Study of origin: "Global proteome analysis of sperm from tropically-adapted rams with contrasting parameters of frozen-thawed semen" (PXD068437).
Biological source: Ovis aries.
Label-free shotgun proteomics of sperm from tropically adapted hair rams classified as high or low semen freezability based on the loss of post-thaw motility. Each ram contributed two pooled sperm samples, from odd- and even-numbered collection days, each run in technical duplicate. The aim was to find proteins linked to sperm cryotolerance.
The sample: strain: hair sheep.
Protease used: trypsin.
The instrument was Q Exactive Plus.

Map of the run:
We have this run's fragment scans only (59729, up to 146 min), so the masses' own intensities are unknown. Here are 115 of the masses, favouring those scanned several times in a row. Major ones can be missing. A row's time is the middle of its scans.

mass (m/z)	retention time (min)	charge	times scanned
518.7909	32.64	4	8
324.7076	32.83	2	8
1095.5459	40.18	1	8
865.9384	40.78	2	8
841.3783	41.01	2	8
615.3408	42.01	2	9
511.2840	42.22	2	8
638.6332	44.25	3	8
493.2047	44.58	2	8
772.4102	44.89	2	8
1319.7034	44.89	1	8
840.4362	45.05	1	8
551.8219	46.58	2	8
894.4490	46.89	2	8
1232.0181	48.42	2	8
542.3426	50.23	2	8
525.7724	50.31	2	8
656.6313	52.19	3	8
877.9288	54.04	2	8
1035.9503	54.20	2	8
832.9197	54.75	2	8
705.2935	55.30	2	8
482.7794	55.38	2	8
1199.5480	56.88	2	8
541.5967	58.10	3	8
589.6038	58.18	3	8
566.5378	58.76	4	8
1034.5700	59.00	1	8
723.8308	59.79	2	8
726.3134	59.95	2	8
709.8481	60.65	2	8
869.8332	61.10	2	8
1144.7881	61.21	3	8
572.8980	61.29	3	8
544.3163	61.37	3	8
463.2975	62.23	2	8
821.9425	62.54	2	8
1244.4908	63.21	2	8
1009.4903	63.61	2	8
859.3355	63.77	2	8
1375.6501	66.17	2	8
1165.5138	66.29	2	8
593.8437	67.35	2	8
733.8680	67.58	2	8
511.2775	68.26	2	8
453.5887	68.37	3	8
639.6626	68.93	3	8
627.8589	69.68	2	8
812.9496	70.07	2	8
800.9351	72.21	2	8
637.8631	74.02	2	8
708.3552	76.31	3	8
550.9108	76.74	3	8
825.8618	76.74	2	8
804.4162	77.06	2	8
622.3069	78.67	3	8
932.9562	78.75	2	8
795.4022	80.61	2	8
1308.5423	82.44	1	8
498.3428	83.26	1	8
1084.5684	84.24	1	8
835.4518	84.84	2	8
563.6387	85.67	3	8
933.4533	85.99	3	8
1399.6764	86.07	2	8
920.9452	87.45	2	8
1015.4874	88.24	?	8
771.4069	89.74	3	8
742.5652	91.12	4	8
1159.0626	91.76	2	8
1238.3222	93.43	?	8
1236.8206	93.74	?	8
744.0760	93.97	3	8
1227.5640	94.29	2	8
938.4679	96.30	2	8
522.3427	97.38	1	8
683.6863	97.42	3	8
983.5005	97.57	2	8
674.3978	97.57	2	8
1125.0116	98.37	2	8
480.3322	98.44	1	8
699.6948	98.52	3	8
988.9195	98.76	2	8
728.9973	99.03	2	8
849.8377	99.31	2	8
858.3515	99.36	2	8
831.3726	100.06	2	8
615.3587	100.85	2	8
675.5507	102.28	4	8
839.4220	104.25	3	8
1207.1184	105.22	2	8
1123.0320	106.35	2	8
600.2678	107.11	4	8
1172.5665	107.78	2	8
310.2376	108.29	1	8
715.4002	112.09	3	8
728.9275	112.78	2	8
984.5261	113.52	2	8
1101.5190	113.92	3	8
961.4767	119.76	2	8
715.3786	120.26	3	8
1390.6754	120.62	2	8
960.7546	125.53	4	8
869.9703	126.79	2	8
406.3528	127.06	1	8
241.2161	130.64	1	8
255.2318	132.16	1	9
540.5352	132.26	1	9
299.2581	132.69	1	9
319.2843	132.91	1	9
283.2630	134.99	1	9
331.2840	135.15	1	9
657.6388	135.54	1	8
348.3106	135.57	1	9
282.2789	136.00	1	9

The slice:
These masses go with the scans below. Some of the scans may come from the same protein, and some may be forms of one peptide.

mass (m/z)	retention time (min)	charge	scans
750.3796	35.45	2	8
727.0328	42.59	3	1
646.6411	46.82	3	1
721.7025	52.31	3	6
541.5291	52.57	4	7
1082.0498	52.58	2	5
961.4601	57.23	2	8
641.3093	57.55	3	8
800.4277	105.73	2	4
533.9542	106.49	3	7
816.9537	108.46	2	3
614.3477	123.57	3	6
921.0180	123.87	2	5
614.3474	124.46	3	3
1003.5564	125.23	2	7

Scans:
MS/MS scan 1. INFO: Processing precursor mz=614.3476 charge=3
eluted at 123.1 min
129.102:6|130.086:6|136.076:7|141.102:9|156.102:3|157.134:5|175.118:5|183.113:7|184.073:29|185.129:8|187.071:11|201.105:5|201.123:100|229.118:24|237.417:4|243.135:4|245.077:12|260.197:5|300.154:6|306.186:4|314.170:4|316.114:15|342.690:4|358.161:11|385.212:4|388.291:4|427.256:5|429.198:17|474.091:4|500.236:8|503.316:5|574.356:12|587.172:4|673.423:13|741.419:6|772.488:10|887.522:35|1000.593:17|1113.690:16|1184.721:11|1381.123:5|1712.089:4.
Peptide matches: {"DLADELALIDVVADKLK": "confident"}
Labelled peaks:
| m/z | ion |
|---|---|
| 201.12 | a2 |
| 887.52 | y8 |
| 229.12 | b2 |
| 1000.59 | y9 |
| 429.20 | int LADE |
| 1113.69 | y10 |
| 316.11 | int ADE |
| 673.42 | y6 |
| 574.36 | y5 |
| 245.08 | int DE |
| 358.16 | int DEL |
| 1184.72 | y11 |
| 187.07 | int AD |
| 772.49 | y7 |
| 185.13 | int LA |
| 129.10 | y1-H2O |
| 300.15 | b3 |
| 130.09 | y1-NH3 |
| 427.26 | int ELAL |
| 503.32 | y4 |
| 260.20 | y2 |
| 157.13 | int LA-CO |
| 314.17 | int ELA |
| 243.14 | int EL |
| 388.29 | y3 |

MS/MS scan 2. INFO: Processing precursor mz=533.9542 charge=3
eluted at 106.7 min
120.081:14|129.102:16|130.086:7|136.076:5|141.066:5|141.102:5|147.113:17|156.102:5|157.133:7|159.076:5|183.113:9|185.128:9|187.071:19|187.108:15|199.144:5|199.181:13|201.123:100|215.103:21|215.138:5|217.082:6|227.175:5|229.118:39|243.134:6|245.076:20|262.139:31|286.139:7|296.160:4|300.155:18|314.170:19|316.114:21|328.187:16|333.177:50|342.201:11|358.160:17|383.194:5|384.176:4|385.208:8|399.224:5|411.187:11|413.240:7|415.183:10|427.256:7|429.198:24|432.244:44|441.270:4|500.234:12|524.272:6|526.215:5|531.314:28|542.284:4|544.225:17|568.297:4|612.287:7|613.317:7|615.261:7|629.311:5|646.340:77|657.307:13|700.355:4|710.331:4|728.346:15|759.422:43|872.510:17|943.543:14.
Compared with scan 1, the neutral mass is about 241.18 Da lighter. Recurring here: scan 1's b2 and b3. Moved by the same mass: scan 1's y3 to 147.11 (y1 here), y4 to 262.14 (y2 here), y5 to 333.18 (y3 here), y6 to 432.24 (y4 here), y7 to 531.31 (y5 here).
Peptide matches: {"DLADELALIDVVADK": "confident"}
Labelled peaks:
| m/z | ion |
|---|---|
| 201.12 | a2 |
| 646.34 | y6 |
| 333.18 | y3 |
| 432.24 | y4 |
| 759.42 | y7 |
| 229.12 | b2 |
| 262.14 | y2 |
| 531.31 | y5 |
| 429.20 | int LADE |
| 316.11 | int ADE |
| 215.10 | int DV |
| 245.08 | int DE |
| 314.17 | int ELA |
| 187.07 | int AD |
| 300.16 | b3 |
| 358.16 | int DEL |
| 544.23 | b5 |
| 872.51 | y8 |
| 147.11 | y1 |
| 129.10 | y1-H2O |
| 328.19 | int IDV |
| 187.11 | int DV-CO |
| 728.35 | b7 |
| 943.54 | y9 |
| 657.31 | b6 |
| 199.18 | int LI-CO |
| 342.20 | int LID |
| 415.18 | b4 |
| 185.13 | int LA |
| 385.21 | int DVVA |
| 130.09 | y1-NH3 |
| 427.26 | int ELAL |
| 413.24 | int ALID |
| 157.13 | int LA-CO |
| 286.14 | int VAD |
| 243.13 | int EL |
| 217.08 | int DE-CO |
| 159.08 | int AD-CO |
| 215.14 | int EL-CO |
| 526.22 | b5-H2O |
| 227.18 | int LI |
| 629.31 | y6-NH3 |
| 199.14 | int VV |
| 441.27 | int LIDV |
| 296.16 | int ELA-H2O |
| 700.36 | a7 |
| 710.33 | b7-H2O |

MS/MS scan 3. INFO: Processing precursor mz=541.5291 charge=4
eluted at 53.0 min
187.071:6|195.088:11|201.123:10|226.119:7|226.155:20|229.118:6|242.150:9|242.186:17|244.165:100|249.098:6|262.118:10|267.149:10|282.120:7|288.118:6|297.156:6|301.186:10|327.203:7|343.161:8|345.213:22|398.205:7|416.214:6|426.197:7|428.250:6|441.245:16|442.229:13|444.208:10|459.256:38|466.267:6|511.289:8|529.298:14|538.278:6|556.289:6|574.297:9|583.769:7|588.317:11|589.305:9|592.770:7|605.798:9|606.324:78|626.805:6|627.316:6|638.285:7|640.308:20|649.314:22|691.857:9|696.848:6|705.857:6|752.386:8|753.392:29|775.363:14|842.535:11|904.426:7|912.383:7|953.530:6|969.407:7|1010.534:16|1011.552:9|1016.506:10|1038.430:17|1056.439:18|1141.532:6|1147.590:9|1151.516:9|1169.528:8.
Peptide matches: {"LKGETMDLQHGSLFFNTPK": "confident"}
Labelled peaks:
| m/z | ion |
|---|---|
| 244.17 | y2 |
| 606.32 | y5 |
| 459.26 | y4 |
| 753.39 | y6 |
| 345.21 | y3 |
| 649.31 | b12++ |
| 640.31 | b12-H2O++ |
| 226.16 | y2-H2O |
| 242.19 | b2 |
| 1010.53 | y9 |
| 441.25 | y4-H2O |
| 529.30 | b5 |
| 775.36 | b7 |
| 442.23 | y4-NH3 |
| 588.32 | y5-H2O |
| 195.09 | int HG |
| 201.12 | int SL |
| 1016.51 | b9 |
| 262.12 | int FN |
| 574.30 | y10++ |
| 242.15 | int LQ |
| 605.80 | b11++ |
| 1147.59 | y10 |
| 511.29 | b5-H2O |
| 752.39 | y13++ |
| 327.20 | y3-H2O |
| 282.12 | int HGS |
| 696.85 | b13-H2O++ |
| 428.25 | b4 |
| 288.12 | int GET |
| 705.86 | b13++ |
| 416.21 | int KGET |
| 187.07 | int GE |
| 229.12 | int DL |

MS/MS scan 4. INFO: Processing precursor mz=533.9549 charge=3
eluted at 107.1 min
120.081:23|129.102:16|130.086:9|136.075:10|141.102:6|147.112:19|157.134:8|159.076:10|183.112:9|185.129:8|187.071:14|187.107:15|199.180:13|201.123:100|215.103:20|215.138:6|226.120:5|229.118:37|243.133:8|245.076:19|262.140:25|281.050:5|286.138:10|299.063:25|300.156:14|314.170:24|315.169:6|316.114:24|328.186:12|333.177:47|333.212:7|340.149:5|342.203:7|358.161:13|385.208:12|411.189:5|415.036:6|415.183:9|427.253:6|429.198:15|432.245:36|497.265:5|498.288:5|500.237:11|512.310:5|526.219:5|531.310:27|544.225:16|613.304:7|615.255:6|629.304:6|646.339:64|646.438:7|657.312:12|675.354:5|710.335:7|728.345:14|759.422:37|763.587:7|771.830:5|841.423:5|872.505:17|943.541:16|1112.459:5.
Same precursor as scan 2 and at about the same time. Recurring here: that scan's y2, y3, y4, y5, y6, y7, y8 and y9.
Peptide matches: {"DLADELALIDVVADK": "confident"}
Labelled peaks:
| m/z | ion |
|---|---|
| 201.12 | a2 |
| 646.34 | y6 |
| 333.18 | y3 |
| 229.12 | b2 |
| 759.42 | y7 |
| 432.25 | y4 |
| 531.31 | y5 |
| 262.14 | y2 |
| 316.11 | int ADE |
| 314.17 | int ELA |
| 215.10 | int DV |
| 245.08 | int DE |
| 147.11 | y1 |
| 872.51 | y8 |
| 544.23 | b5 |
| 943.54 | y9 |
| 129.10 | y1-H2O |
| 429.20 | int LADE |
| 187.11 | int DV-CO |
| 728.35 | b7 |
| 187.07 | int AD |
| 300.16 | b3 |
| 358.16 | int DEL |
| 328.19 | int IDV |
| 657.31 | b6 |
| 385.21 | int DVVA |
| 159.08 | int AD-CO |
| 286.14 | int VAD |
| 415.18 | b4 |
| 130.09 | y1-NH3 |
| 157.13 | int LA-CO |
| 243.13 | int EL |
| 185.13 | int LA |
| 710.34 | b7-H2O |
| 342.20 | int LID |
| 629.30 | y6-NH3 |
| 427.25 | int ELAL |
| 215.14 | int EL-CO |
| 315.17 | y3-H2O |
| 841.42 | b8 |
| 340.15 | int DEL-H2O |
| 526.22 | b5-H2O |

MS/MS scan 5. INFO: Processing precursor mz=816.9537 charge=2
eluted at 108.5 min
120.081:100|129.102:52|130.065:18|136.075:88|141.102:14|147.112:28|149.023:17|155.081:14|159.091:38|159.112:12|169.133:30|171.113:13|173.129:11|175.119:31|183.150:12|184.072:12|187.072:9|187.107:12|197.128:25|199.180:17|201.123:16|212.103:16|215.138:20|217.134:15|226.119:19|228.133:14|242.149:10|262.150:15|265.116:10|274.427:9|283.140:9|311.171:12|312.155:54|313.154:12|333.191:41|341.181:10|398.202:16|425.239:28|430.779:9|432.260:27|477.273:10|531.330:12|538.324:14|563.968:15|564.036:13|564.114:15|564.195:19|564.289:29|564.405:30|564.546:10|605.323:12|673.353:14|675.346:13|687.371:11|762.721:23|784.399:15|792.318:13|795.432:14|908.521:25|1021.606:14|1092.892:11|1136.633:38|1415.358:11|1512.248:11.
Peptide matches: {"VSNPVDILTYVVWK": "confident"}
Labelled peaks:
| m/z | ion |
|---|---|
| 136.08 | imm Y |
| 312.16 | int PVD |
| 129.10 | y1-H2O |
| 333.19 | y2 |
| 159.09 | imm W |
| 1136.63 | y9 |
| 147.11 | y1 |
| 425.24 | int PVDI |
| 432.26 | y3 |
| 908.52 | y7 |
| 398.20 | b4 |
| 795.43 | y6 |
| 538.32 | int PVDIL |
| 1021.61 | y8 |
| 531.33 | y4 |
| 159.11 | a2 |
| 187.11 | b2 |
| 311.17 | int NPV |
| 477.27 | int LTYV |
| 283.14 | b3-H2O |

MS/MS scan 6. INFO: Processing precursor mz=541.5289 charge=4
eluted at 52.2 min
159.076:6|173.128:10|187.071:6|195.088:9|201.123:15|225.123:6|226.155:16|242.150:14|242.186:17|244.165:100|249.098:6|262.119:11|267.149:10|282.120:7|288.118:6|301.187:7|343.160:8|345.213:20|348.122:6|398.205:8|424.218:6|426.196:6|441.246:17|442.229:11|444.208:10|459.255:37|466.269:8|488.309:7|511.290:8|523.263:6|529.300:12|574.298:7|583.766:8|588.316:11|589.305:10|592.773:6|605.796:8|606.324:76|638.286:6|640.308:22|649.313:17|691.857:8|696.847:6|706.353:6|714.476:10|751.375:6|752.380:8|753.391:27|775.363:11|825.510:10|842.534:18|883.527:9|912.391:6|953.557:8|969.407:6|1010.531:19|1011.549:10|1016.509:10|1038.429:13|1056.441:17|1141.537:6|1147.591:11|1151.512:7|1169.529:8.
The same precursor as scan 3. Recurring here: scan 3's y3, y4, y5, y6, y9, y10, y10++ and y13++.
Peptide matches: {"LKGETMDLQHGSLFFNTPK": "confident"}
Labelled peaks:
| m/z | ion |
|---|---|
| 244.17 | y2 |
| 606.32 | y5 |
| 459.26 | y4 |
| 753.39 | y6 |
| 640.31 | b12-H2O++ |
| 345.21 | y3 |
| 1010.53 | y9 |
| 242.19 | b2 |
| 441.25 | y4-H2O |
| 649.31 | b12++ |
| 226.16 | y2-H2O |
| 201.12 | int SL |
| 242.15 | int LQ |
| 529.30 | b5 |
| 262.12 | int FN |
| 775.36 | b7 |
| 588.32 | y5-H2O |
| 442.23 | y4-NH3 |
| 1147.59 | y10 |
| 1016.51 | b9 |
| 173.13 | int SL-CO |
| 195.09 | int HG |
| 752.38 | y13++ |
| 605.80 | b11++ |
| 511.29 | b5-H2O |
| 574.30 | y10++ |
| 282.12 | int HGS |
| 696.85 | b13-H2O++ |
| 159.08 | int GE-CO |
| 187.07 | int GE |
| 288.12 | int GET |
| 348.12 | int TMD |

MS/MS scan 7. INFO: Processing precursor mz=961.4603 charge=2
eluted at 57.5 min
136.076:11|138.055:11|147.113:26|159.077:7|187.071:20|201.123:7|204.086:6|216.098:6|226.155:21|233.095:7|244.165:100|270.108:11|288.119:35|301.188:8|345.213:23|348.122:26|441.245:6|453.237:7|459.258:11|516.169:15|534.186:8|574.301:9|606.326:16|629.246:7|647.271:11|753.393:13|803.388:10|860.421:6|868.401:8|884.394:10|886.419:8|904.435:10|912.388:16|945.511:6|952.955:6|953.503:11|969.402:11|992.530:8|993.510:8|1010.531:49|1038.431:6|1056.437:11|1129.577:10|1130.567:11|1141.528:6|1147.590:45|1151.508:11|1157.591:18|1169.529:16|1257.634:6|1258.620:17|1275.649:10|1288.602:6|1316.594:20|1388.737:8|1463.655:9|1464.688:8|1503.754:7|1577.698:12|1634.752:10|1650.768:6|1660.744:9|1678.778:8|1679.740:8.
Compared with scan 6, this peptide measures about 241.18 Da lighter. The peaks in common include scan 6's y2, y3, y4, y5, y6, y9, y10 and y10++. Moved by the same mass: scan 6's b5 to 288.12 (b3 here), b7 to 534.19 (b5 here).
Peptide matches: {"GETMDLQHGSLFFNTPK": "confident"}
Labelled peaks:
| m/z | ion |
|---|---|
| 244.17 | y2 |
| 1010.53 | y9 |
| 1147.59 | y10 |
| 288.12 | b3 |
| 348.12 | int TMD |
| 147.11 | y1 |
| 345.21 | y3 |
| 226.16 | y2-H2O |
| 187.07 | b2 |
| 1316.59 | b12 |
| 1258.62 | y11-NH3 |
| 912.39 | b8 |
| 1169.53 | b11 |
| 606.33 | y5 |
| 753.39 | y6 |
| 1577.70 | b14 |
| 1056.44 | b10 |
| 969.40 | b9 |
| 953.50 | y8 |
| 270.11 | b3-H2O |
| 647.27 | b6 |
| 1130.57 | y10-NH3 |
| 1151.51 | b11-H2O |
| 459.26 | y4 |
| 884.39 | a8 |
| 1275.65 | y11 |
| 1129.58 | y10-H2O |
| 1660.74 | b15-H2O |
| 574.30 | y10++ |
| 1463.66 | b13 |
| 993.51 | y9-NH3 |
| 534.19 | b5 |
| 1388.74 | y12 |
| 159.08 | a2 |
| 233.10 | int TM |
| 201.12 | int SL |
| 1503.75 | y13 |
| 1257.63 | y11-H2O |
| 441.25 | y4-H2O |
| 1038.43 | b10-H2O |
| 216.10 | int NT |
| 1288.60 | a12 |
| 1141.53 | a11 |

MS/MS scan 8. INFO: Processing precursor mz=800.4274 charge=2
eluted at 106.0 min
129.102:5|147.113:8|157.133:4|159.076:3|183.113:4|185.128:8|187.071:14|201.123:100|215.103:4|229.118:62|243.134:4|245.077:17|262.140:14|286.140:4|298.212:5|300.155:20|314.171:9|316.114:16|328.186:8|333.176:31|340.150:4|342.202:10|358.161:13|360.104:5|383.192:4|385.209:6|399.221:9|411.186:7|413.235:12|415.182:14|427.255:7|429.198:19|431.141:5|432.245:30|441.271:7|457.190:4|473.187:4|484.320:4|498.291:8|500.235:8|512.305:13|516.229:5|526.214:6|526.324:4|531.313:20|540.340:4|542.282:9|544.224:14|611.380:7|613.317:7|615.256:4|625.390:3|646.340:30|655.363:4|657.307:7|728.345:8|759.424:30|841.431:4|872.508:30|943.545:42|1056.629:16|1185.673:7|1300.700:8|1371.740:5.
The same neutral mass as scan 2, at another charge. Shared peaks include scan 2's y2, y3, y4, y5, y6, y7, y8 and y9.
Peptide matches: {"DLADELALIDVVADK": "confident"}
Labelled peaks:
| m/z | ion |
|---|---|
| 201.12 | a2 |
| 229.12 | b2 |
| 943.55 | y9 |
| 333.18 | y3 |
| 759.42 | y7 |
| 872.51 | y8 |
| 646.34 | y6 |
| 432.25 | y4 |
| 300.16 | b3 |
| 531.31 | y5 |
| 429.20 | int LADE |
| 245.08 | int DE |
| 316.11 | int ADE |
| 1056.63 | y10 |
| 262.14 | y2 |
| 415.18 | b4 |
| 544.22 | b5 |
| 187.07 | int AD |
| 358.16 | int DEL |
| 342.20 | int LID |
| 314.17 | int ELA |
| 1300.70 | y12 |
| 328.19 | int IDV |
| 728.35 | b7 |
| 185.13 | int LA |
| 147.11 | y1 |
| 427.26 | int ELAL |
| 441.27 | int LIDV |
| 657.31 | b6 |
| 1185.67 | y11 |
| 385.21 | int DVVA |
| 526.21 | b5-H2O |
| 1371.74 | y13 |
| 129.10 | y1-H2O |
| 516.23 | a5 |
| 298.21 | int LAL |
| 286.14 | int VAD |
| 215.10 | int DV |
| 841.43 | b8 |
| 243.13 | int EL |
| 340.15 | int DEL-H2O |
| 157.13 | int LA-CO |
| 159.08 | int AD-CO |

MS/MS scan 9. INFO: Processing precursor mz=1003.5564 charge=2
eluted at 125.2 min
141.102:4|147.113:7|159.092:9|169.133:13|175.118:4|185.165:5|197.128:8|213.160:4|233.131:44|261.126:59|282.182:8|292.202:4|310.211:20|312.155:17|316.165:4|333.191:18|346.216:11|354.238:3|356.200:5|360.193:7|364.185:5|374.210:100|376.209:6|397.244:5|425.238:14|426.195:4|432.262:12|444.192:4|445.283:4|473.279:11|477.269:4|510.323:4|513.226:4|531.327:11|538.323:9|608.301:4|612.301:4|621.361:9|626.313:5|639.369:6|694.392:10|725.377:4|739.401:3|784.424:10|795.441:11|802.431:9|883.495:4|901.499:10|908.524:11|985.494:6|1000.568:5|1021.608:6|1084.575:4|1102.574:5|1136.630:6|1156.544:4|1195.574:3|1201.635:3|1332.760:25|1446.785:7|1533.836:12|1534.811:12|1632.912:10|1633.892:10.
Relative to scan 5, the neutral mass is about 373.21 Da heavier. Shared peaks include that scan's y1, y2, y3, y4, y6, y7, y8 and y9.
Peptide matches: {"M(ox)LIVSNPVDILTYVVWK": "confident"}
Labelled peaks:
| m/z | ion |
|---|---|
| 374.21 | b3 |
| 261.13 | b2 |
| 233.13 | a2 |
| 1332.76 | y11 |
| 310.21 | b3-CH4SO |
| 333.19 | y2 |
| 312.16 | int PVD |
| 425.24 | int PVDI |
| 432.26 | y3 |
| 1533.84 | y13 |
| 346.22 | a3 |
| 473.28 | b4 |
| 908.52 | y7 |
| 531.33 | y4 |
| 795.44 | y6 |
| 1632.91 | y14 |
| 694.39 | y5 |
| 538.32 | int PVDIL |
| 159.09 | imm W |
| 197.13 | b2-CH4SO |
| 1446.79 | y12 |
| 147.11 | y1 |
| 1136.63 | y9 |
| 985.49 | b9 |
| 639.37 | int PVDILT |
| 1021.61 | y8 |
| 364.19 | int TYV |
| 185.17 | int IV-CO |
| 356.20 | b3-H2O |
| 477.27 | int LTYV |
| 213.16 | int IV |
| 445.28 | a4 |
| 316.17 | y2-NH3 |
| 426.20 | int NPVD |

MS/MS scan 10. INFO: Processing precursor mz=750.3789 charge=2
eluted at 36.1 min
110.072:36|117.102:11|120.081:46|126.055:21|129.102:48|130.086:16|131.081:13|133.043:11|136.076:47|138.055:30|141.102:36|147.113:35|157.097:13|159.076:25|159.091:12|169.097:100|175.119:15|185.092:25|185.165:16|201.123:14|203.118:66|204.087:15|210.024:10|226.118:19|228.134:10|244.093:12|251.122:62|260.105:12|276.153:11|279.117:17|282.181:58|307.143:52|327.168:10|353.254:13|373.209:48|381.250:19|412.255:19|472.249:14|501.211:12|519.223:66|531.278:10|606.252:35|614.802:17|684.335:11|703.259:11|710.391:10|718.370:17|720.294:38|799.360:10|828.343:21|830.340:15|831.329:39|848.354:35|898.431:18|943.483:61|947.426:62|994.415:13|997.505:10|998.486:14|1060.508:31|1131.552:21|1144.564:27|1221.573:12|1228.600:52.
Peptide matches: {"SAIPAIVQNSPDC(cam)K": "confident"}
Labelled peaks:
| m/z | ion |
|---|---|
| 519.22 | y4 |
| 947.43 | y8 |
| 282.18 | int AIP |
| 1228.60 | y11 |
| 307.14 | y2 |
| 129.10 | y1-H2O |
| 831.33 | y7-NH3 |
| 720.29 | y6 |
| 147.11 | y1 |
| 848.35 | y7 |
| 606.25 | y5 |
| 1060.51 | y9 |
| 159.08 | b2 |
| 1131.55 | y10 |
| 412.26 | int AIVQ |
| 381.25 | int PAIV |
| 614.80 | y11++ |
| 130.09 | y1-NH3 |
| 830.34 | y7-H2O |
| 131.08 | a2 |
| 501.21 | y4-H2O |
| 133.04 | imm C(cam) |

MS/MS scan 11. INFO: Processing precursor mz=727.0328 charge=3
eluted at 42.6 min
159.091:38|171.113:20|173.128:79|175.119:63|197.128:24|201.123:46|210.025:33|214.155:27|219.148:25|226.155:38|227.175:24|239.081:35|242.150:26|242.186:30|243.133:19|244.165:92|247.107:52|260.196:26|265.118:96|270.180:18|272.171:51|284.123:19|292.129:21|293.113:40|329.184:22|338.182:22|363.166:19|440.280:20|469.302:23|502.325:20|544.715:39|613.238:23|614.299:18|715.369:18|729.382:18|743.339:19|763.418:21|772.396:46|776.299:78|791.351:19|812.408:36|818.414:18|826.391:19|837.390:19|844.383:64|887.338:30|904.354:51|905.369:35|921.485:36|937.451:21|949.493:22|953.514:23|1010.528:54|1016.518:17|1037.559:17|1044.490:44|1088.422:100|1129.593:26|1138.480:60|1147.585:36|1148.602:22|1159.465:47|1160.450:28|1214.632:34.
Compared with scan 3, the neutral mass is about 15.99 Da heavier. Shared peaks include that scan's b2, y2, y9 and y10. Shifted by that mass: that scan's b7 to 791.35.
Peptide matches: {"LKGETM(ox)DLQHGSLFFNTPK": "fairly confident"}
Labelled peaks:
| m/z | ion |
|---|---|
| 244.17 | y2 |
| 1010.53 | y9 |
| 226.16 | y2-H2O |
| 1147.59 | y10 |
| 242.19 | b2 |
| 953.51 | y8 |
| 791.35 | b7 |

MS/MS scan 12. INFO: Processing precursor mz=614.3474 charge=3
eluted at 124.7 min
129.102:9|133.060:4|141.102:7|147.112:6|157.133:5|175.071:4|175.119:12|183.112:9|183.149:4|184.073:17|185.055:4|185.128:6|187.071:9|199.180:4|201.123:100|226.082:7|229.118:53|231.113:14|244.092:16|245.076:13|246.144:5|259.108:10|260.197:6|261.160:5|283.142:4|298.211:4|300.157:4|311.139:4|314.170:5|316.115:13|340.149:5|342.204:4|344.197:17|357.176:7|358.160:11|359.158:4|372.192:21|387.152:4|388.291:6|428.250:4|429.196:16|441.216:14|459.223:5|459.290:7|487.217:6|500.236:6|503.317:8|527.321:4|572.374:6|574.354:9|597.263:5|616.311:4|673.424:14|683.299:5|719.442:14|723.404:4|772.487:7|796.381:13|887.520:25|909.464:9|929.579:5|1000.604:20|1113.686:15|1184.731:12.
Same precursor as scan 1, but 2 min later. The peaks in common include scan 1's y4, y5, y6, y7, y8, y9, y10 and y11.
Peptide matches: {"DLADELALIDVVADKLK": "confident"}
Labelled peaks:
| m/z | ion |
|---|---|
| 201.12 | a2 |
| 229.12 | b2 |
| 887.52 | y8 |
| 1000.60 | y9 |
| 429.20 | int LADE |
| 1113.69 | y10 |
| 673.42 | y6 |
| 316.12 | int ADE |
| 245.08 | int DE |
| 1184.73 | y11 |
| 358.16 | int DEL |
| 574.35 | y5 |
| 187.07 | int AD |
| 129.10 | y1-H2O |
| 503.32 | y4 |
| 772.49 | y7 |
| 185.13 | int LA |
| 147.11 | y1 |
| 260.20 | y2 |
| 388.29 | y3 |
| 157.13 | int LA-CO |
| 314.17 | int ELA |
| 340.15 | int DEL-H2O |
| 342.20 | int LID |
| 300.16 | b3 |
| 298.21 | int LAL |
| 428.25 | int ADKL |
Further peaks fit a co-eluting peptide: DSTIEHLLPLFLAQLK [z=3] - y4 459.29, y5 572.37, b6 683.30, y6 719.44, b7 796.38, b8 909.46, y8 929.58

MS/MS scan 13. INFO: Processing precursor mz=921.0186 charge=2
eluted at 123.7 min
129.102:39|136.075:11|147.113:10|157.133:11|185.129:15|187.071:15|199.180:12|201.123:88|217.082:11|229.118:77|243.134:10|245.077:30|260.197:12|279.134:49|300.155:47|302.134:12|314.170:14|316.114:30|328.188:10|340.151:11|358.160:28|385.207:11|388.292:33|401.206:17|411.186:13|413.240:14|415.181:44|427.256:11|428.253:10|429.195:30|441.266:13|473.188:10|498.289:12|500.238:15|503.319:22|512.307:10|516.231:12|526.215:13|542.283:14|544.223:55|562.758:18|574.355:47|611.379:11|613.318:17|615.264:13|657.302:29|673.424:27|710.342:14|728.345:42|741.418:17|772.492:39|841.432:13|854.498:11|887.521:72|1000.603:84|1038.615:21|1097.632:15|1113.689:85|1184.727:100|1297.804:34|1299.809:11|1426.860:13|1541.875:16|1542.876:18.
Same neutral mass as scan 1, at another charge. Recurring here: scan 1's y4, y5, y6, y7, y8, y9, y10 and y11.
Peptide matches: {"DLADELALIDVVADKLK": "confident"}
Labelled peaks:
| m/z | ion |
|---|---|
| 1184.73 | y11 |
| 201.12 | a2 |
| 1113.69 | y10 |
| 1000.60 | y9 |
| 229.12 | b2 |
| 887.52 | y8 |
| 544.22 | b5 |
| 300.16 | b3 |
| 574.36 | y5 |
| 415.18 | b4 |
| 728.35 | b7 |
| 772.49 | y7 |
| 129.10 | y1-H2O |
| 1297.80 | y12 |
| 388.29 | y3 |
| 245.08 | int DE |
| 429.20 | int LADE |
| 316.11 | int ADE |
| 657.30 | b6 |
| 358.16 | int DEL |
| 673.42 | y6 |
| 503.32 | y4 |
| 1542.88 | y14 M+1 |
| 1541.88 | y14 |
| 187.07 | int AD |
| 185.13 | int LA |
| 413.24 | int ALID |
| 314.17 | int ELA |
| 710.34 | b7-H2O |
| 526.22 | b5-H2O |
| 1426.86 | y13 |
| 841.43 | b8 |
| 260.20 | y2 |
| 516.23 | a5 |
| 217.08 | int DE-CO |
| 854.50 | y16-H2O++ |
| 340.15 | int DEL-H2O |
| 157.13 | int LA-CO |
| 427.26 | int ELAL |
| 385.21 | int DVVA |
| 428.25 | int ADKL |
| 147.11 | y1 |
| 328.19 | int IDV |
| 243.13 | int EL |

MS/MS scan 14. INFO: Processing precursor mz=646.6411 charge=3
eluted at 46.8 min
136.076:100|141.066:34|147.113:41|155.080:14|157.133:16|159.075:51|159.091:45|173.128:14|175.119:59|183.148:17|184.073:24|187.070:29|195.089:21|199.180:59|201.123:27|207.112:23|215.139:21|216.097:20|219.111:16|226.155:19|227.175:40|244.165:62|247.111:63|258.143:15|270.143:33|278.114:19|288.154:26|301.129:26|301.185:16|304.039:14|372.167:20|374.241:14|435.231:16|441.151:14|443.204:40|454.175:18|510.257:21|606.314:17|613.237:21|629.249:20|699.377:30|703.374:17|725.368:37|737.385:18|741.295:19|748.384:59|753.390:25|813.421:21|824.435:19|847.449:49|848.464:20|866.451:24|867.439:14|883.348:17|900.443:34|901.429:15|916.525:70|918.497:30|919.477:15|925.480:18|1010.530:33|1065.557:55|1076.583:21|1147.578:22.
Compared with scan 7, the neutral mass is about 16.00 Da heavier. Recurring here: that scan's b2, y1, y2, y5, y6, y9 and y10.
Peptide matches: {"GETM(ox)DLQHGSLFFNTPK": "fairly confident"}
Labelled peaks:
| m/z | ion |
|---|---|
| 244.17 | y2 |
| 159.08 | a2 |
| 147.11 | y1 |
| 1010.53 | y9 |
| 187.07 | b2 |
| 753.39 | y6 |
| 1147.58 | y10 |
| 848.46 | y7-H2O |
| 226.16 | y2-H2O |
| 606.31 | y5 |

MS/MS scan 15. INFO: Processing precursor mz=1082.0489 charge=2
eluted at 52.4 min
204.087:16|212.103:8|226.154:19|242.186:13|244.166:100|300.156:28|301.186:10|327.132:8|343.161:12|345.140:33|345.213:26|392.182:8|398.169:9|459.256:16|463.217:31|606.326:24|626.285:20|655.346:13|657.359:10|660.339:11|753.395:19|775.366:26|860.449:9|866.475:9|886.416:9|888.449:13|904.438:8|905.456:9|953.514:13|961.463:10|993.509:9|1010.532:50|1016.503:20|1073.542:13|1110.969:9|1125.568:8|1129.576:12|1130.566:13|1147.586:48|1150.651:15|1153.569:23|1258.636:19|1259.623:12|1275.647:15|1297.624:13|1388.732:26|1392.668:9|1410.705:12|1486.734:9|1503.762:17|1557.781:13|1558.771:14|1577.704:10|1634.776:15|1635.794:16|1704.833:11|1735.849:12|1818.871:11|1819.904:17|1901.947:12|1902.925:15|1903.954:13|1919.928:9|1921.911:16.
Same neutral mass as scan 6, in a different charge state and at about the same time. Shared peaks include that scan's b9, y2, y3, y4, y5, y6, y9 and y10.
Peptide matches: {"LKGETMDLQHGSLFFNTPK": "confident"}
Labelled peaks:
| m/z | ion |
|---|---|
| 244.17 | y2 |
| 1010.53 | y9 |
| 1147.59 | y10 |
| 775.37 | b7 |
| 1388.73 | y12 |
| 345.21 | y3 |
| 606.33 | y5 |
| 1153.57 | b10 |
| 1016.50 | b9 |
| 753.40 | y6 |
| 226.15 | y2-H2O |
| 1503.76 | y13 |
| 1921.91 | y17 |
| 459.26 | y4 |
| 1902.93 | b17-NH3 |
| 1275.65 | y11 |
| 1558.77 | b14 M+1 |
| 1557.78 | b14 |
| 242.19 | b2 |
| 953.51 | y8 |
| 1297.62 | b12 |
| 888.45 | b8 |
| 1130.57 | y10-NH3 |
| 1073.54 | prec-NH3++ |
| 1129.58 | y10-H2O |
| 1410.71 | b13 |
| 1735.85 | y15 |
| 1818.87 | b16 |
| 1704.83 | b15 |
| 660.34 | b6 |
| 961.46 | y17++ |
| 866.48 | y7 |
| 1486.73 | y13-NH3 |
| 1919.93 | b17 |
| 993.51 | y9-NH3 |
| 1125.57 | a10 |

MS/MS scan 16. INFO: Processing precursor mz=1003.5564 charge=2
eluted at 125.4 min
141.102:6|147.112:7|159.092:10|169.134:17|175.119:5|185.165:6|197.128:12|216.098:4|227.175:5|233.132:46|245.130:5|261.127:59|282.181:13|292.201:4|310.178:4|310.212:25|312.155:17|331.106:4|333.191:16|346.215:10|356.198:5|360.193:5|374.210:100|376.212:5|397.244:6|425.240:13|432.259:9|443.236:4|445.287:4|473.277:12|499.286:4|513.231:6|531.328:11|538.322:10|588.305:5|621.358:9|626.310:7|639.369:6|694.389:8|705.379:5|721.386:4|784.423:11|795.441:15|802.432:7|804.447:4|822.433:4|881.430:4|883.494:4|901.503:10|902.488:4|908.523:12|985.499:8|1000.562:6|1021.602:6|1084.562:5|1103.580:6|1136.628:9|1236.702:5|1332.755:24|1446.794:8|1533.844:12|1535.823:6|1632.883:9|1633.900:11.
Same precursor as scan 9 and at about the same time. Recurring here: that scan's y5, y6, y7, y8, y9, y11, y12 and y14.
Peptide matches: {"M(ox)LIVSNPVDILTYVVWK": "confident"}
Labelled peaks:
| m/z | ion |
|---|---|
| 374.21 | b3 |
| 261.13 | b2 |
| 233.13 | a2 |
| 310.21 | b3-CH4SO |
| 1332.76 | y11 |
| 312.16 | int PVD |
| 333.19 | y2 |
| 795.44 | y6 |
| 425.24 | int PVDI |
| 908.52 | y7 |
| 473.28 | b4 |
| 197.13 | b2-CH4SO |
| 531.33 | y4 |
| 1633.90 | y14 M+1 |
| 159.09 | imm W |
| 346.22 | a3 |
| 538.32 | int PVDIL |
| 1632.88 | y14 |
| 432.26 | y3 |
| 1136.63 | y9 |
| 694.39 | y5 |
| 985.50 | b9 |
| 1446.79 | y12 |
| 147.11 | y1 |
| 1021.60 | y8 |
| 639.37 | int PVDILT |
| 356.20 | b3-H2O |
| 227.18 | int LI |

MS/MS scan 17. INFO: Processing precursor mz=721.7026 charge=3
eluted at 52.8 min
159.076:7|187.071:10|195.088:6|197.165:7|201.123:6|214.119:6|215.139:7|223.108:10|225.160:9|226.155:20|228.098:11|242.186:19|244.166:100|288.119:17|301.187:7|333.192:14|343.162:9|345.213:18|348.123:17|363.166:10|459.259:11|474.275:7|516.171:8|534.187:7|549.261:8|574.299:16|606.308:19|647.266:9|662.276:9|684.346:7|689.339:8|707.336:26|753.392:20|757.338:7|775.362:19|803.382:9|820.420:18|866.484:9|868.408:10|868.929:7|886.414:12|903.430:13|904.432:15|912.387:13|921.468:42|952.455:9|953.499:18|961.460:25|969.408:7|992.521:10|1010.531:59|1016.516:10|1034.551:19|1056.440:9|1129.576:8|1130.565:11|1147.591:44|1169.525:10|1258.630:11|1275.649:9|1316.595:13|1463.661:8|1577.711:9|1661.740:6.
The same neutral mass as scan 6, in a different charge state. Recurring here: scan 6's b9, y2, y3, y4, y6, y9, y10 and y10++.
Peptide matches: {"LKGETMDLQHGSLFFNTPK": "confident"}
Labelled peaks:
| m/z | ion |
|---|---|
| 244.17 | y2 |
| 1010.53 | y9 |
| 1147.59 | y10 |
| 961.46 | y17++ |
| 226.16 | y2-H2O |
| 753.39 | y6 |
| 242.19 | b2 |
| 775.36 | b7 |
| 345.21 | y3 |
| 348.12 | int TMD |
| 288.12 | int GET |
| 574.30 | y10++ |
| 1258.63 | y11-NH3 |
| 1130.57 | y10-NH3 |
| 459.26 | y4 |
| 187.07 | int GE |
| 363.17 | int FNT |
| 1016.52 | b9 |
| 992.52 | y9-H2O |
| 866.48 | y7 |
| 225.16 | b2-NH3 |
| 1275.65 | y11 |
| 952.46 | y17-H2O++ |
| 1129.58 | y10-H2O |
| 159.08 | int GE-CO |
| 201.12 | int SL |
| 195.09 | int HG |

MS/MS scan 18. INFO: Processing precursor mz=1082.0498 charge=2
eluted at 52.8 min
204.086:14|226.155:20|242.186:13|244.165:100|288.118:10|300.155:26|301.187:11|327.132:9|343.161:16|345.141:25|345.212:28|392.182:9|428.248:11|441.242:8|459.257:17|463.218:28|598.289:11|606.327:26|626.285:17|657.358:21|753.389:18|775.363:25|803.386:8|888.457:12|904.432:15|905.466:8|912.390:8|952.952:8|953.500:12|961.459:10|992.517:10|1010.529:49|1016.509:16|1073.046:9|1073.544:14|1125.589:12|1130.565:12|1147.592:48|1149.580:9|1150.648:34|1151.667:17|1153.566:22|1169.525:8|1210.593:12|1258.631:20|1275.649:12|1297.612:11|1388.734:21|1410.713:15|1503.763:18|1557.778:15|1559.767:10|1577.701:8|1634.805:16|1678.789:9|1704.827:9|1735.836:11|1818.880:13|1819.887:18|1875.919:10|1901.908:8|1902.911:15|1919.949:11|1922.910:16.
The same neutral mass as scan 17, in a different charge state and at about the same time. Recurring here: that scan's y2, y3, y4, y6, y9, y10, y11 and y17++.
Peptide matches: {"LKGETMDLQHGSLFFNTPK": "confident"}
Labelled peaks:
| m/z | ion |
|---|---|
| 244.17 | y2 |
| 1010.53 | y9 |
| 1147.59 | y10 |
| 345.21 | y3 |
| 606.33 | y5 |
| 775.36 | b7 |
| 1153.57 | b10 |
| 1388.73 | y12 |
| 226.16 | y2-H2O |
| 1258.63 | y11-NH3 |
| 1819.89 | b16 M+1 |
| 753.39 | y6 |
| 1503.76 | y13 |
| 459.26 | y4 |
| 1016.51 | b9 |
| 1634.81 | y14 |
| 1557.78 | b14 |
| 1410.71 | b13 |
| 1902.91 | b17-NH3 |
| 1073.54 | prec-NH3++ |
| 242.19 | b2 |
| 1818.88 | b16 |
| 888.46 | b8 |
| 953.50 | y8 |
| 1130.57 | y10-NH3 |
| 1210.59 | b11 |
| 1275.65 | y11 |
| 1735.84 | y15 |
| 1919.95 | b17 |
| 1297.61 | b12 |
| 428.25 | b4 |
| 961.46 | y17++ |
| 288.12 | int GET |
| 992.52 | y9-H2O |
| 1704.83 | b15 |
| 1073.05 | prec-H2O++ |
| 952.95 | y17-NH3++ |
| 1901.91 | b17-H2O |
| 441.24 | y4-H2O |

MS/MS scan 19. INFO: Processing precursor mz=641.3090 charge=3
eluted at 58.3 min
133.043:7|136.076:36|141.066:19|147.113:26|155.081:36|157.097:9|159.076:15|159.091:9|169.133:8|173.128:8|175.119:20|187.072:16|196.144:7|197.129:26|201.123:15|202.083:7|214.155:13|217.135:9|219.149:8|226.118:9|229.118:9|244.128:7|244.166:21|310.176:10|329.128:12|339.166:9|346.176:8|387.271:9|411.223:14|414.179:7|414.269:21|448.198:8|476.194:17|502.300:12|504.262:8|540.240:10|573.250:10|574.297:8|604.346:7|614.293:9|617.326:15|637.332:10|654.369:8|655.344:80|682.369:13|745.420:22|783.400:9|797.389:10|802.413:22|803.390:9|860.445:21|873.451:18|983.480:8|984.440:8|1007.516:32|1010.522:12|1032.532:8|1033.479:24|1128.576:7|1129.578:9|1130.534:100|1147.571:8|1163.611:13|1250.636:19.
The same neutral mass as scan 7, at another charge. Shared peaks include scan 7's b2, y1, y2, y9, y10 and y10++.
Peptide matches: {"GETMDLQHGSLFFNTPK": "fairly confident"}
Labelled peaks:
| m/z | ion |
|---|---|
| 147.11 | y1 |
| 244.17 | y2 |
| 476.19 | b9-H2O++ |
| 187.07 | b2 |
| 159.08 | a2 |
| 1010.52 | y9 |
| 1129.58 | y10-H2O |
| 1147.57 | y10 |
| 574.30 | y10++ |

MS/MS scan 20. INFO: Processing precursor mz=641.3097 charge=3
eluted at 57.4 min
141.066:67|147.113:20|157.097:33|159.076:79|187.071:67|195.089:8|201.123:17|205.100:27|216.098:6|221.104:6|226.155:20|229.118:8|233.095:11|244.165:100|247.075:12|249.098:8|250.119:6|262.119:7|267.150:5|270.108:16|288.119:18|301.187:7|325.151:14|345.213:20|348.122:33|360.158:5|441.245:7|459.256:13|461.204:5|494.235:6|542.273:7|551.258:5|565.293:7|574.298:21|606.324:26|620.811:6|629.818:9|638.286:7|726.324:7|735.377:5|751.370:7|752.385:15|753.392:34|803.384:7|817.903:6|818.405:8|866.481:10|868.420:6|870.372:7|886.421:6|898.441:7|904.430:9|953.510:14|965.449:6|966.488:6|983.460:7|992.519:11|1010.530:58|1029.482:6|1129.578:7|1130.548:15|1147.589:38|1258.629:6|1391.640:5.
Same neutral mass as scan 7, in a different charge state and at about the same time. Shared peaks include that scan's y3, y4, y5, y6, y8, y9, y10 and y10++.
Peptide matches: {"GETMDLQHGSLFFNTPK": "confident"}
Labelled peaks:
| m/z | ion |
|---|---|
| 244.17 | y2 |
| 159.08 | a2 |
| 187.07 | b2 |
| 1010.53 | y9 |
| 1147.59 | y10 |
| 753.39 | y6 |
| 348.12 | int TMD |
| 205.10 | int TM-CO |
| 606.32 | y5 |
| 574.30 | y10++ |
| 345.21 | y3 |
| 147.11 | y1 |
| 226.16 | y2-H2O |
| 288.12 | b3 |
| 201.12 | int SL |
| 270.11 | b3-H2O |
| 752.39 | y13++ |
| 953.51 | y8 |
| 459.26 | y4 |
| 247.08 | int MD |
| 233.10 | int TM |
| 992.52 | y9-H2O |
| 866.48 | y7 |
| 629.82 | y11-NH3++ |
| 229.12 | int DL |
| 195.09 | int HG |
| 818.41 | y14++ M+1 |
| 565.29 | y10-H2O++ |
| 1129.58 | y10-H2O |
| 262.12 | int FN |
| 441.25 | y4-H2O |
| 817.90 | y14++ |
| 494.24 | int DLQH |
| 216.10 | int NT |
| 868.42 | y15++ |
| 1258.63 | y11-NH3 |
| 461.20 | int TMDL |
| 735.38 | y6-H2O |
| 360.16 | int MDL |

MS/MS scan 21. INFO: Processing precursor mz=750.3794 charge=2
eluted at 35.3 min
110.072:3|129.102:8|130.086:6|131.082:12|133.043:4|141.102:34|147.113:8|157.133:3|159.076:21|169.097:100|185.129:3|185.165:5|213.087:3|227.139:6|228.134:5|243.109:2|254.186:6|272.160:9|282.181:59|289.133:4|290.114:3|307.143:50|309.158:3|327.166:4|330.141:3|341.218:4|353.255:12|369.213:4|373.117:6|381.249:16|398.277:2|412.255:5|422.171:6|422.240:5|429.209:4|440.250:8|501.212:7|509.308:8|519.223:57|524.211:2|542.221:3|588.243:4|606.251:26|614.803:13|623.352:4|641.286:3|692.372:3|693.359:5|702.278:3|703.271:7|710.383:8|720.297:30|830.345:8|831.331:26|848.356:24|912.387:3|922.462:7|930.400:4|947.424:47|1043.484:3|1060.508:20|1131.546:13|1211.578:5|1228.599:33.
The same precursor as scan 10. Recurring here: that scan's y5, y6, y7, y8, y9, y10, y11 and y11++.
Peptide matches: {"SAIPAIVQNSPDC(cam)K": "confident"}
Labelled peaks:
| m/z | ion |
|---|---|
| 169.10 | int PA |
| 282.18 | int AIP |
| 519.22 | y4 |
| 307.14 | y2 |
| 947.42 | y8 |
| 141.10 | int PA-CO |
| 1228.60 | y11 |
| 720.30 | y6 |
| 831.33 | y7-NH3 |
| 606.25 | y5 |
| 848.36 | y7 |
| 159.08 | b2 |
| 1060.51 | y9 |
| 381.25 | int PAIV |
| 614.80 | y11++ |
| 1131.55 | y10 |
| 131.08 | a2 |
| 272.16 | b3 |
| 147.11 | y1 |
| 129.10 | y1-H2O |
| 509.31 | int PAIVQ |
| 830.35 | y7-H2O |
| 440.25 | b5 |
| 501.21 | y4-H2O |
| 703.27 | y6-NH3 |
| 373.12 | int PDC(cam) |
| 422.17 | y3 |
| 130.09 | y1-NH3 |
| 228.13 | int VQ |
| 412.26 | a5 |
| 1211.58 | y11-NH3 |
| 422.24 | b5-H2O |
| 289.13 | y2-H2O |
| 623.35 | int PAIVQN |
| 588.24 | y5-H2O |
| 930.40 | y8-NH3 |
| 133.04 | imm C(cam) |
| 369.21 | b4 |
| 429.21 | int VQNS |
| 341.22 | a4 |
| 185.13 | int AI |
| 290.11 | y2-NH3 |
| 330.14 | int QNS |
| 1043.48 | y9-NH3 |
| 157.13 | int AI-CO |
| 213.09 | int PD |
| 243.11 | int QN |

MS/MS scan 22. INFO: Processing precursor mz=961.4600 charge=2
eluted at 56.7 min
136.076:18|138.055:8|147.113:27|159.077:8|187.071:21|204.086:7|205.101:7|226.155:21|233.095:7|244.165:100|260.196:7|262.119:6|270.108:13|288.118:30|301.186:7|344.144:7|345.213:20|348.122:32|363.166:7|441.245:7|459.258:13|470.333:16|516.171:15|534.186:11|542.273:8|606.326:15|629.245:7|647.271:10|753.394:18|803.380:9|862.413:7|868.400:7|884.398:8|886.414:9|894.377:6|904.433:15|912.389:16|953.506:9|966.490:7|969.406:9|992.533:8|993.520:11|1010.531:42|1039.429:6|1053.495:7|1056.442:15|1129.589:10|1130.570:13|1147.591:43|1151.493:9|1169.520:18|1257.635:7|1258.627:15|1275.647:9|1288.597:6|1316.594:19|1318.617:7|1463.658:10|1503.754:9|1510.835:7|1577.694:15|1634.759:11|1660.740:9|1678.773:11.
Same neutral mass as scan 19, at another charge, but 2 min earlier. The peaks in common include that scan's b2, y1, y2, y9 and y10.
Peptide matches: {"GETMDLQHGSLFFNTPK": "confident"}
Labelled peaks:
| m/z | ion |
|---|---|
| 244.17 | y2 |
| 1147.59 | y10 |
| 1010.53 | y9 |
| 348.12 | int TMD |
| 288.12 | b3 |
| 147.11 | y1 |
| 187.07 | b2 |
| 226.16 | y2-H2O |
| 345.21 | y3 |
| 1316.59 | b12 |
| 753.39 | y6 |
| 1169.52 | b11 |
| 912.39 | b8 |
| 606.33 | y5 |
| 1577.69 | b14 |
| 1056.44 | b10 |
| 1258.63 | y11-NH3 |
| 516.17 | b5-H2O |
| 270.11 | b3-H2O |
| 1130.57 | y10-NH3 |
| 459.26 | y4 |
| 1678.77 | b15 |
| 534.19 | b5 |
| 1463.66 | b13 |
| 1129.59 | y10-H2O |
| 647.27 | b6 |
| 953.51 | y8 |
| 1660.74 | b15-H2O |
| 969.41 | b9 |
| 1503.75 | y13 |
| 1275.65 | y11 |
| 884.40 | a8 |
| 159.08 | a2 |
| 363.17 | int FNT |
| 233.10 | int TM |
| 441.25 | y4-H2O |
| 205.10 | int TM-CO |
| 1257.64 | y11-H2O |
| 262.12 | int FN |
| 894.38 | b8-H2O |
| 1288.60 | a12 |

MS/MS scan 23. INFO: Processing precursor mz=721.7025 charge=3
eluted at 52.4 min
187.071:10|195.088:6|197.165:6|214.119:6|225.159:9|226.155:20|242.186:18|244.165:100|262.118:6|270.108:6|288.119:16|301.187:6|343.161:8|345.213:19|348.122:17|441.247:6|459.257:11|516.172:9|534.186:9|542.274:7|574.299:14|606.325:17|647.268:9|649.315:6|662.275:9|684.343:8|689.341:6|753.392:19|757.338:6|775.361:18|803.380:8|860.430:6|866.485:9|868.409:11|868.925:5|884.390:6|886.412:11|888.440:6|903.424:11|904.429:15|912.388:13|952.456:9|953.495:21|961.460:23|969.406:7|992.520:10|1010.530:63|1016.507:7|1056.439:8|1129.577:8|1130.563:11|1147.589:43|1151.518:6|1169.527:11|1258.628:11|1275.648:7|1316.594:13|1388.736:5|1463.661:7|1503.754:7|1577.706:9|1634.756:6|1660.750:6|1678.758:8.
Same precursor as scan 17 and at about the same time. The peaks in common include scan 17's y4, y6, y7, y9, y10, y10++, y11 and y17++.
Peptide matches: {"LKGETMDLQHGSLFFNTPK": "confident"}
Labelled peaks:
| m/z | ion |
|---|---|
| 244.17 | y2 |
| 1010.53 | y9 |
| 1147.59 | y10 |
| 961.46 | y17++ |
| 226.16 | y2-H2O |
| 345.21 | y3 |
| 753.39 | y6 |
| 242.19 | b2 |
| 775.36 | b7 |
| 606.33 | y5 |
| 348.12 | int TMD |
| 288.12 | int GET |
| 574.30 | y10++ |
| 459.26 | y4 |
| 1130.56 | y10-NH3 |
| 1258.63 | y11-NH3 |
| 187.07 | int GE |
| 992.52 | y9-H2O |
| 952.46 | y17-H2O++ |
| 866.49 | y7 |
| 225.16 | b2-NH3 |
| 1129.58 | y10-H2O |
| 1016.51 | b9 |
| 1275.65 | y11 |
| 1503.75 | y13 |
| 441.25 | y4-H2O |
| 270.11 | int GET-H2O |
| 195.09 | int HG |
| 649.32 | b12++ |
| 262.12 | int FN |
| 1388.74 | y12 |

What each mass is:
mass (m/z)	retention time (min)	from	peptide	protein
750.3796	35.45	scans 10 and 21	SAIPAIVQNSPDC(cam)K	LDHC
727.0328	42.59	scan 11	LKGETM(ox)DLQHGSLFFNTPK	LDHC
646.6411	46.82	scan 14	GETM(ox)DLQHGSLFFNTPK	LDHC
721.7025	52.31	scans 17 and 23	LKGETMDLQHGSLFFNTPK	LDHC
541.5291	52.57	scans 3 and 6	LKGETMDLQHGSLFFNTPK	LDHC
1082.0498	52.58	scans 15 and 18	LKGETMDLQHGSLFFNTPK	LDHC
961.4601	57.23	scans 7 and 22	GETMDLQHGSLFFNTPK	LDHC
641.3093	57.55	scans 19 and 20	GETMDLQHGSLFFNTPK	LDHC
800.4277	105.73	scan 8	DLADELALIDVVADK	LDHC
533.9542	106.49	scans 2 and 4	DLADELALIDVVADK	LDHC
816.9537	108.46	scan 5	VSNPVDILTYVVWK	LDHC
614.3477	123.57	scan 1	DLADELALIDVVADKLK	LDHC
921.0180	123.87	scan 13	DLADELALIDVVADKLK	LDHC
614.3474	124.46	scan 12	DLADELALIDVVADKLK	LDHC
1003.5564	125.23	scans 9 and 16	M(ox)LIVSNPVDILTYVVWK	LDHC

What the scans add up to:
- Scans 1, 2, 3, 4, 5, 6, 7, 8, 9, 10, 11, 12, 13, 14, 15, 16, 17, 18, 19, 20, 21, 22 and 23: 7 peptides of Lactate dehydrogenase C (LDHC, A0AC11EIN3). These scans cover residues 43-76 and 119-149 of its 332 residues.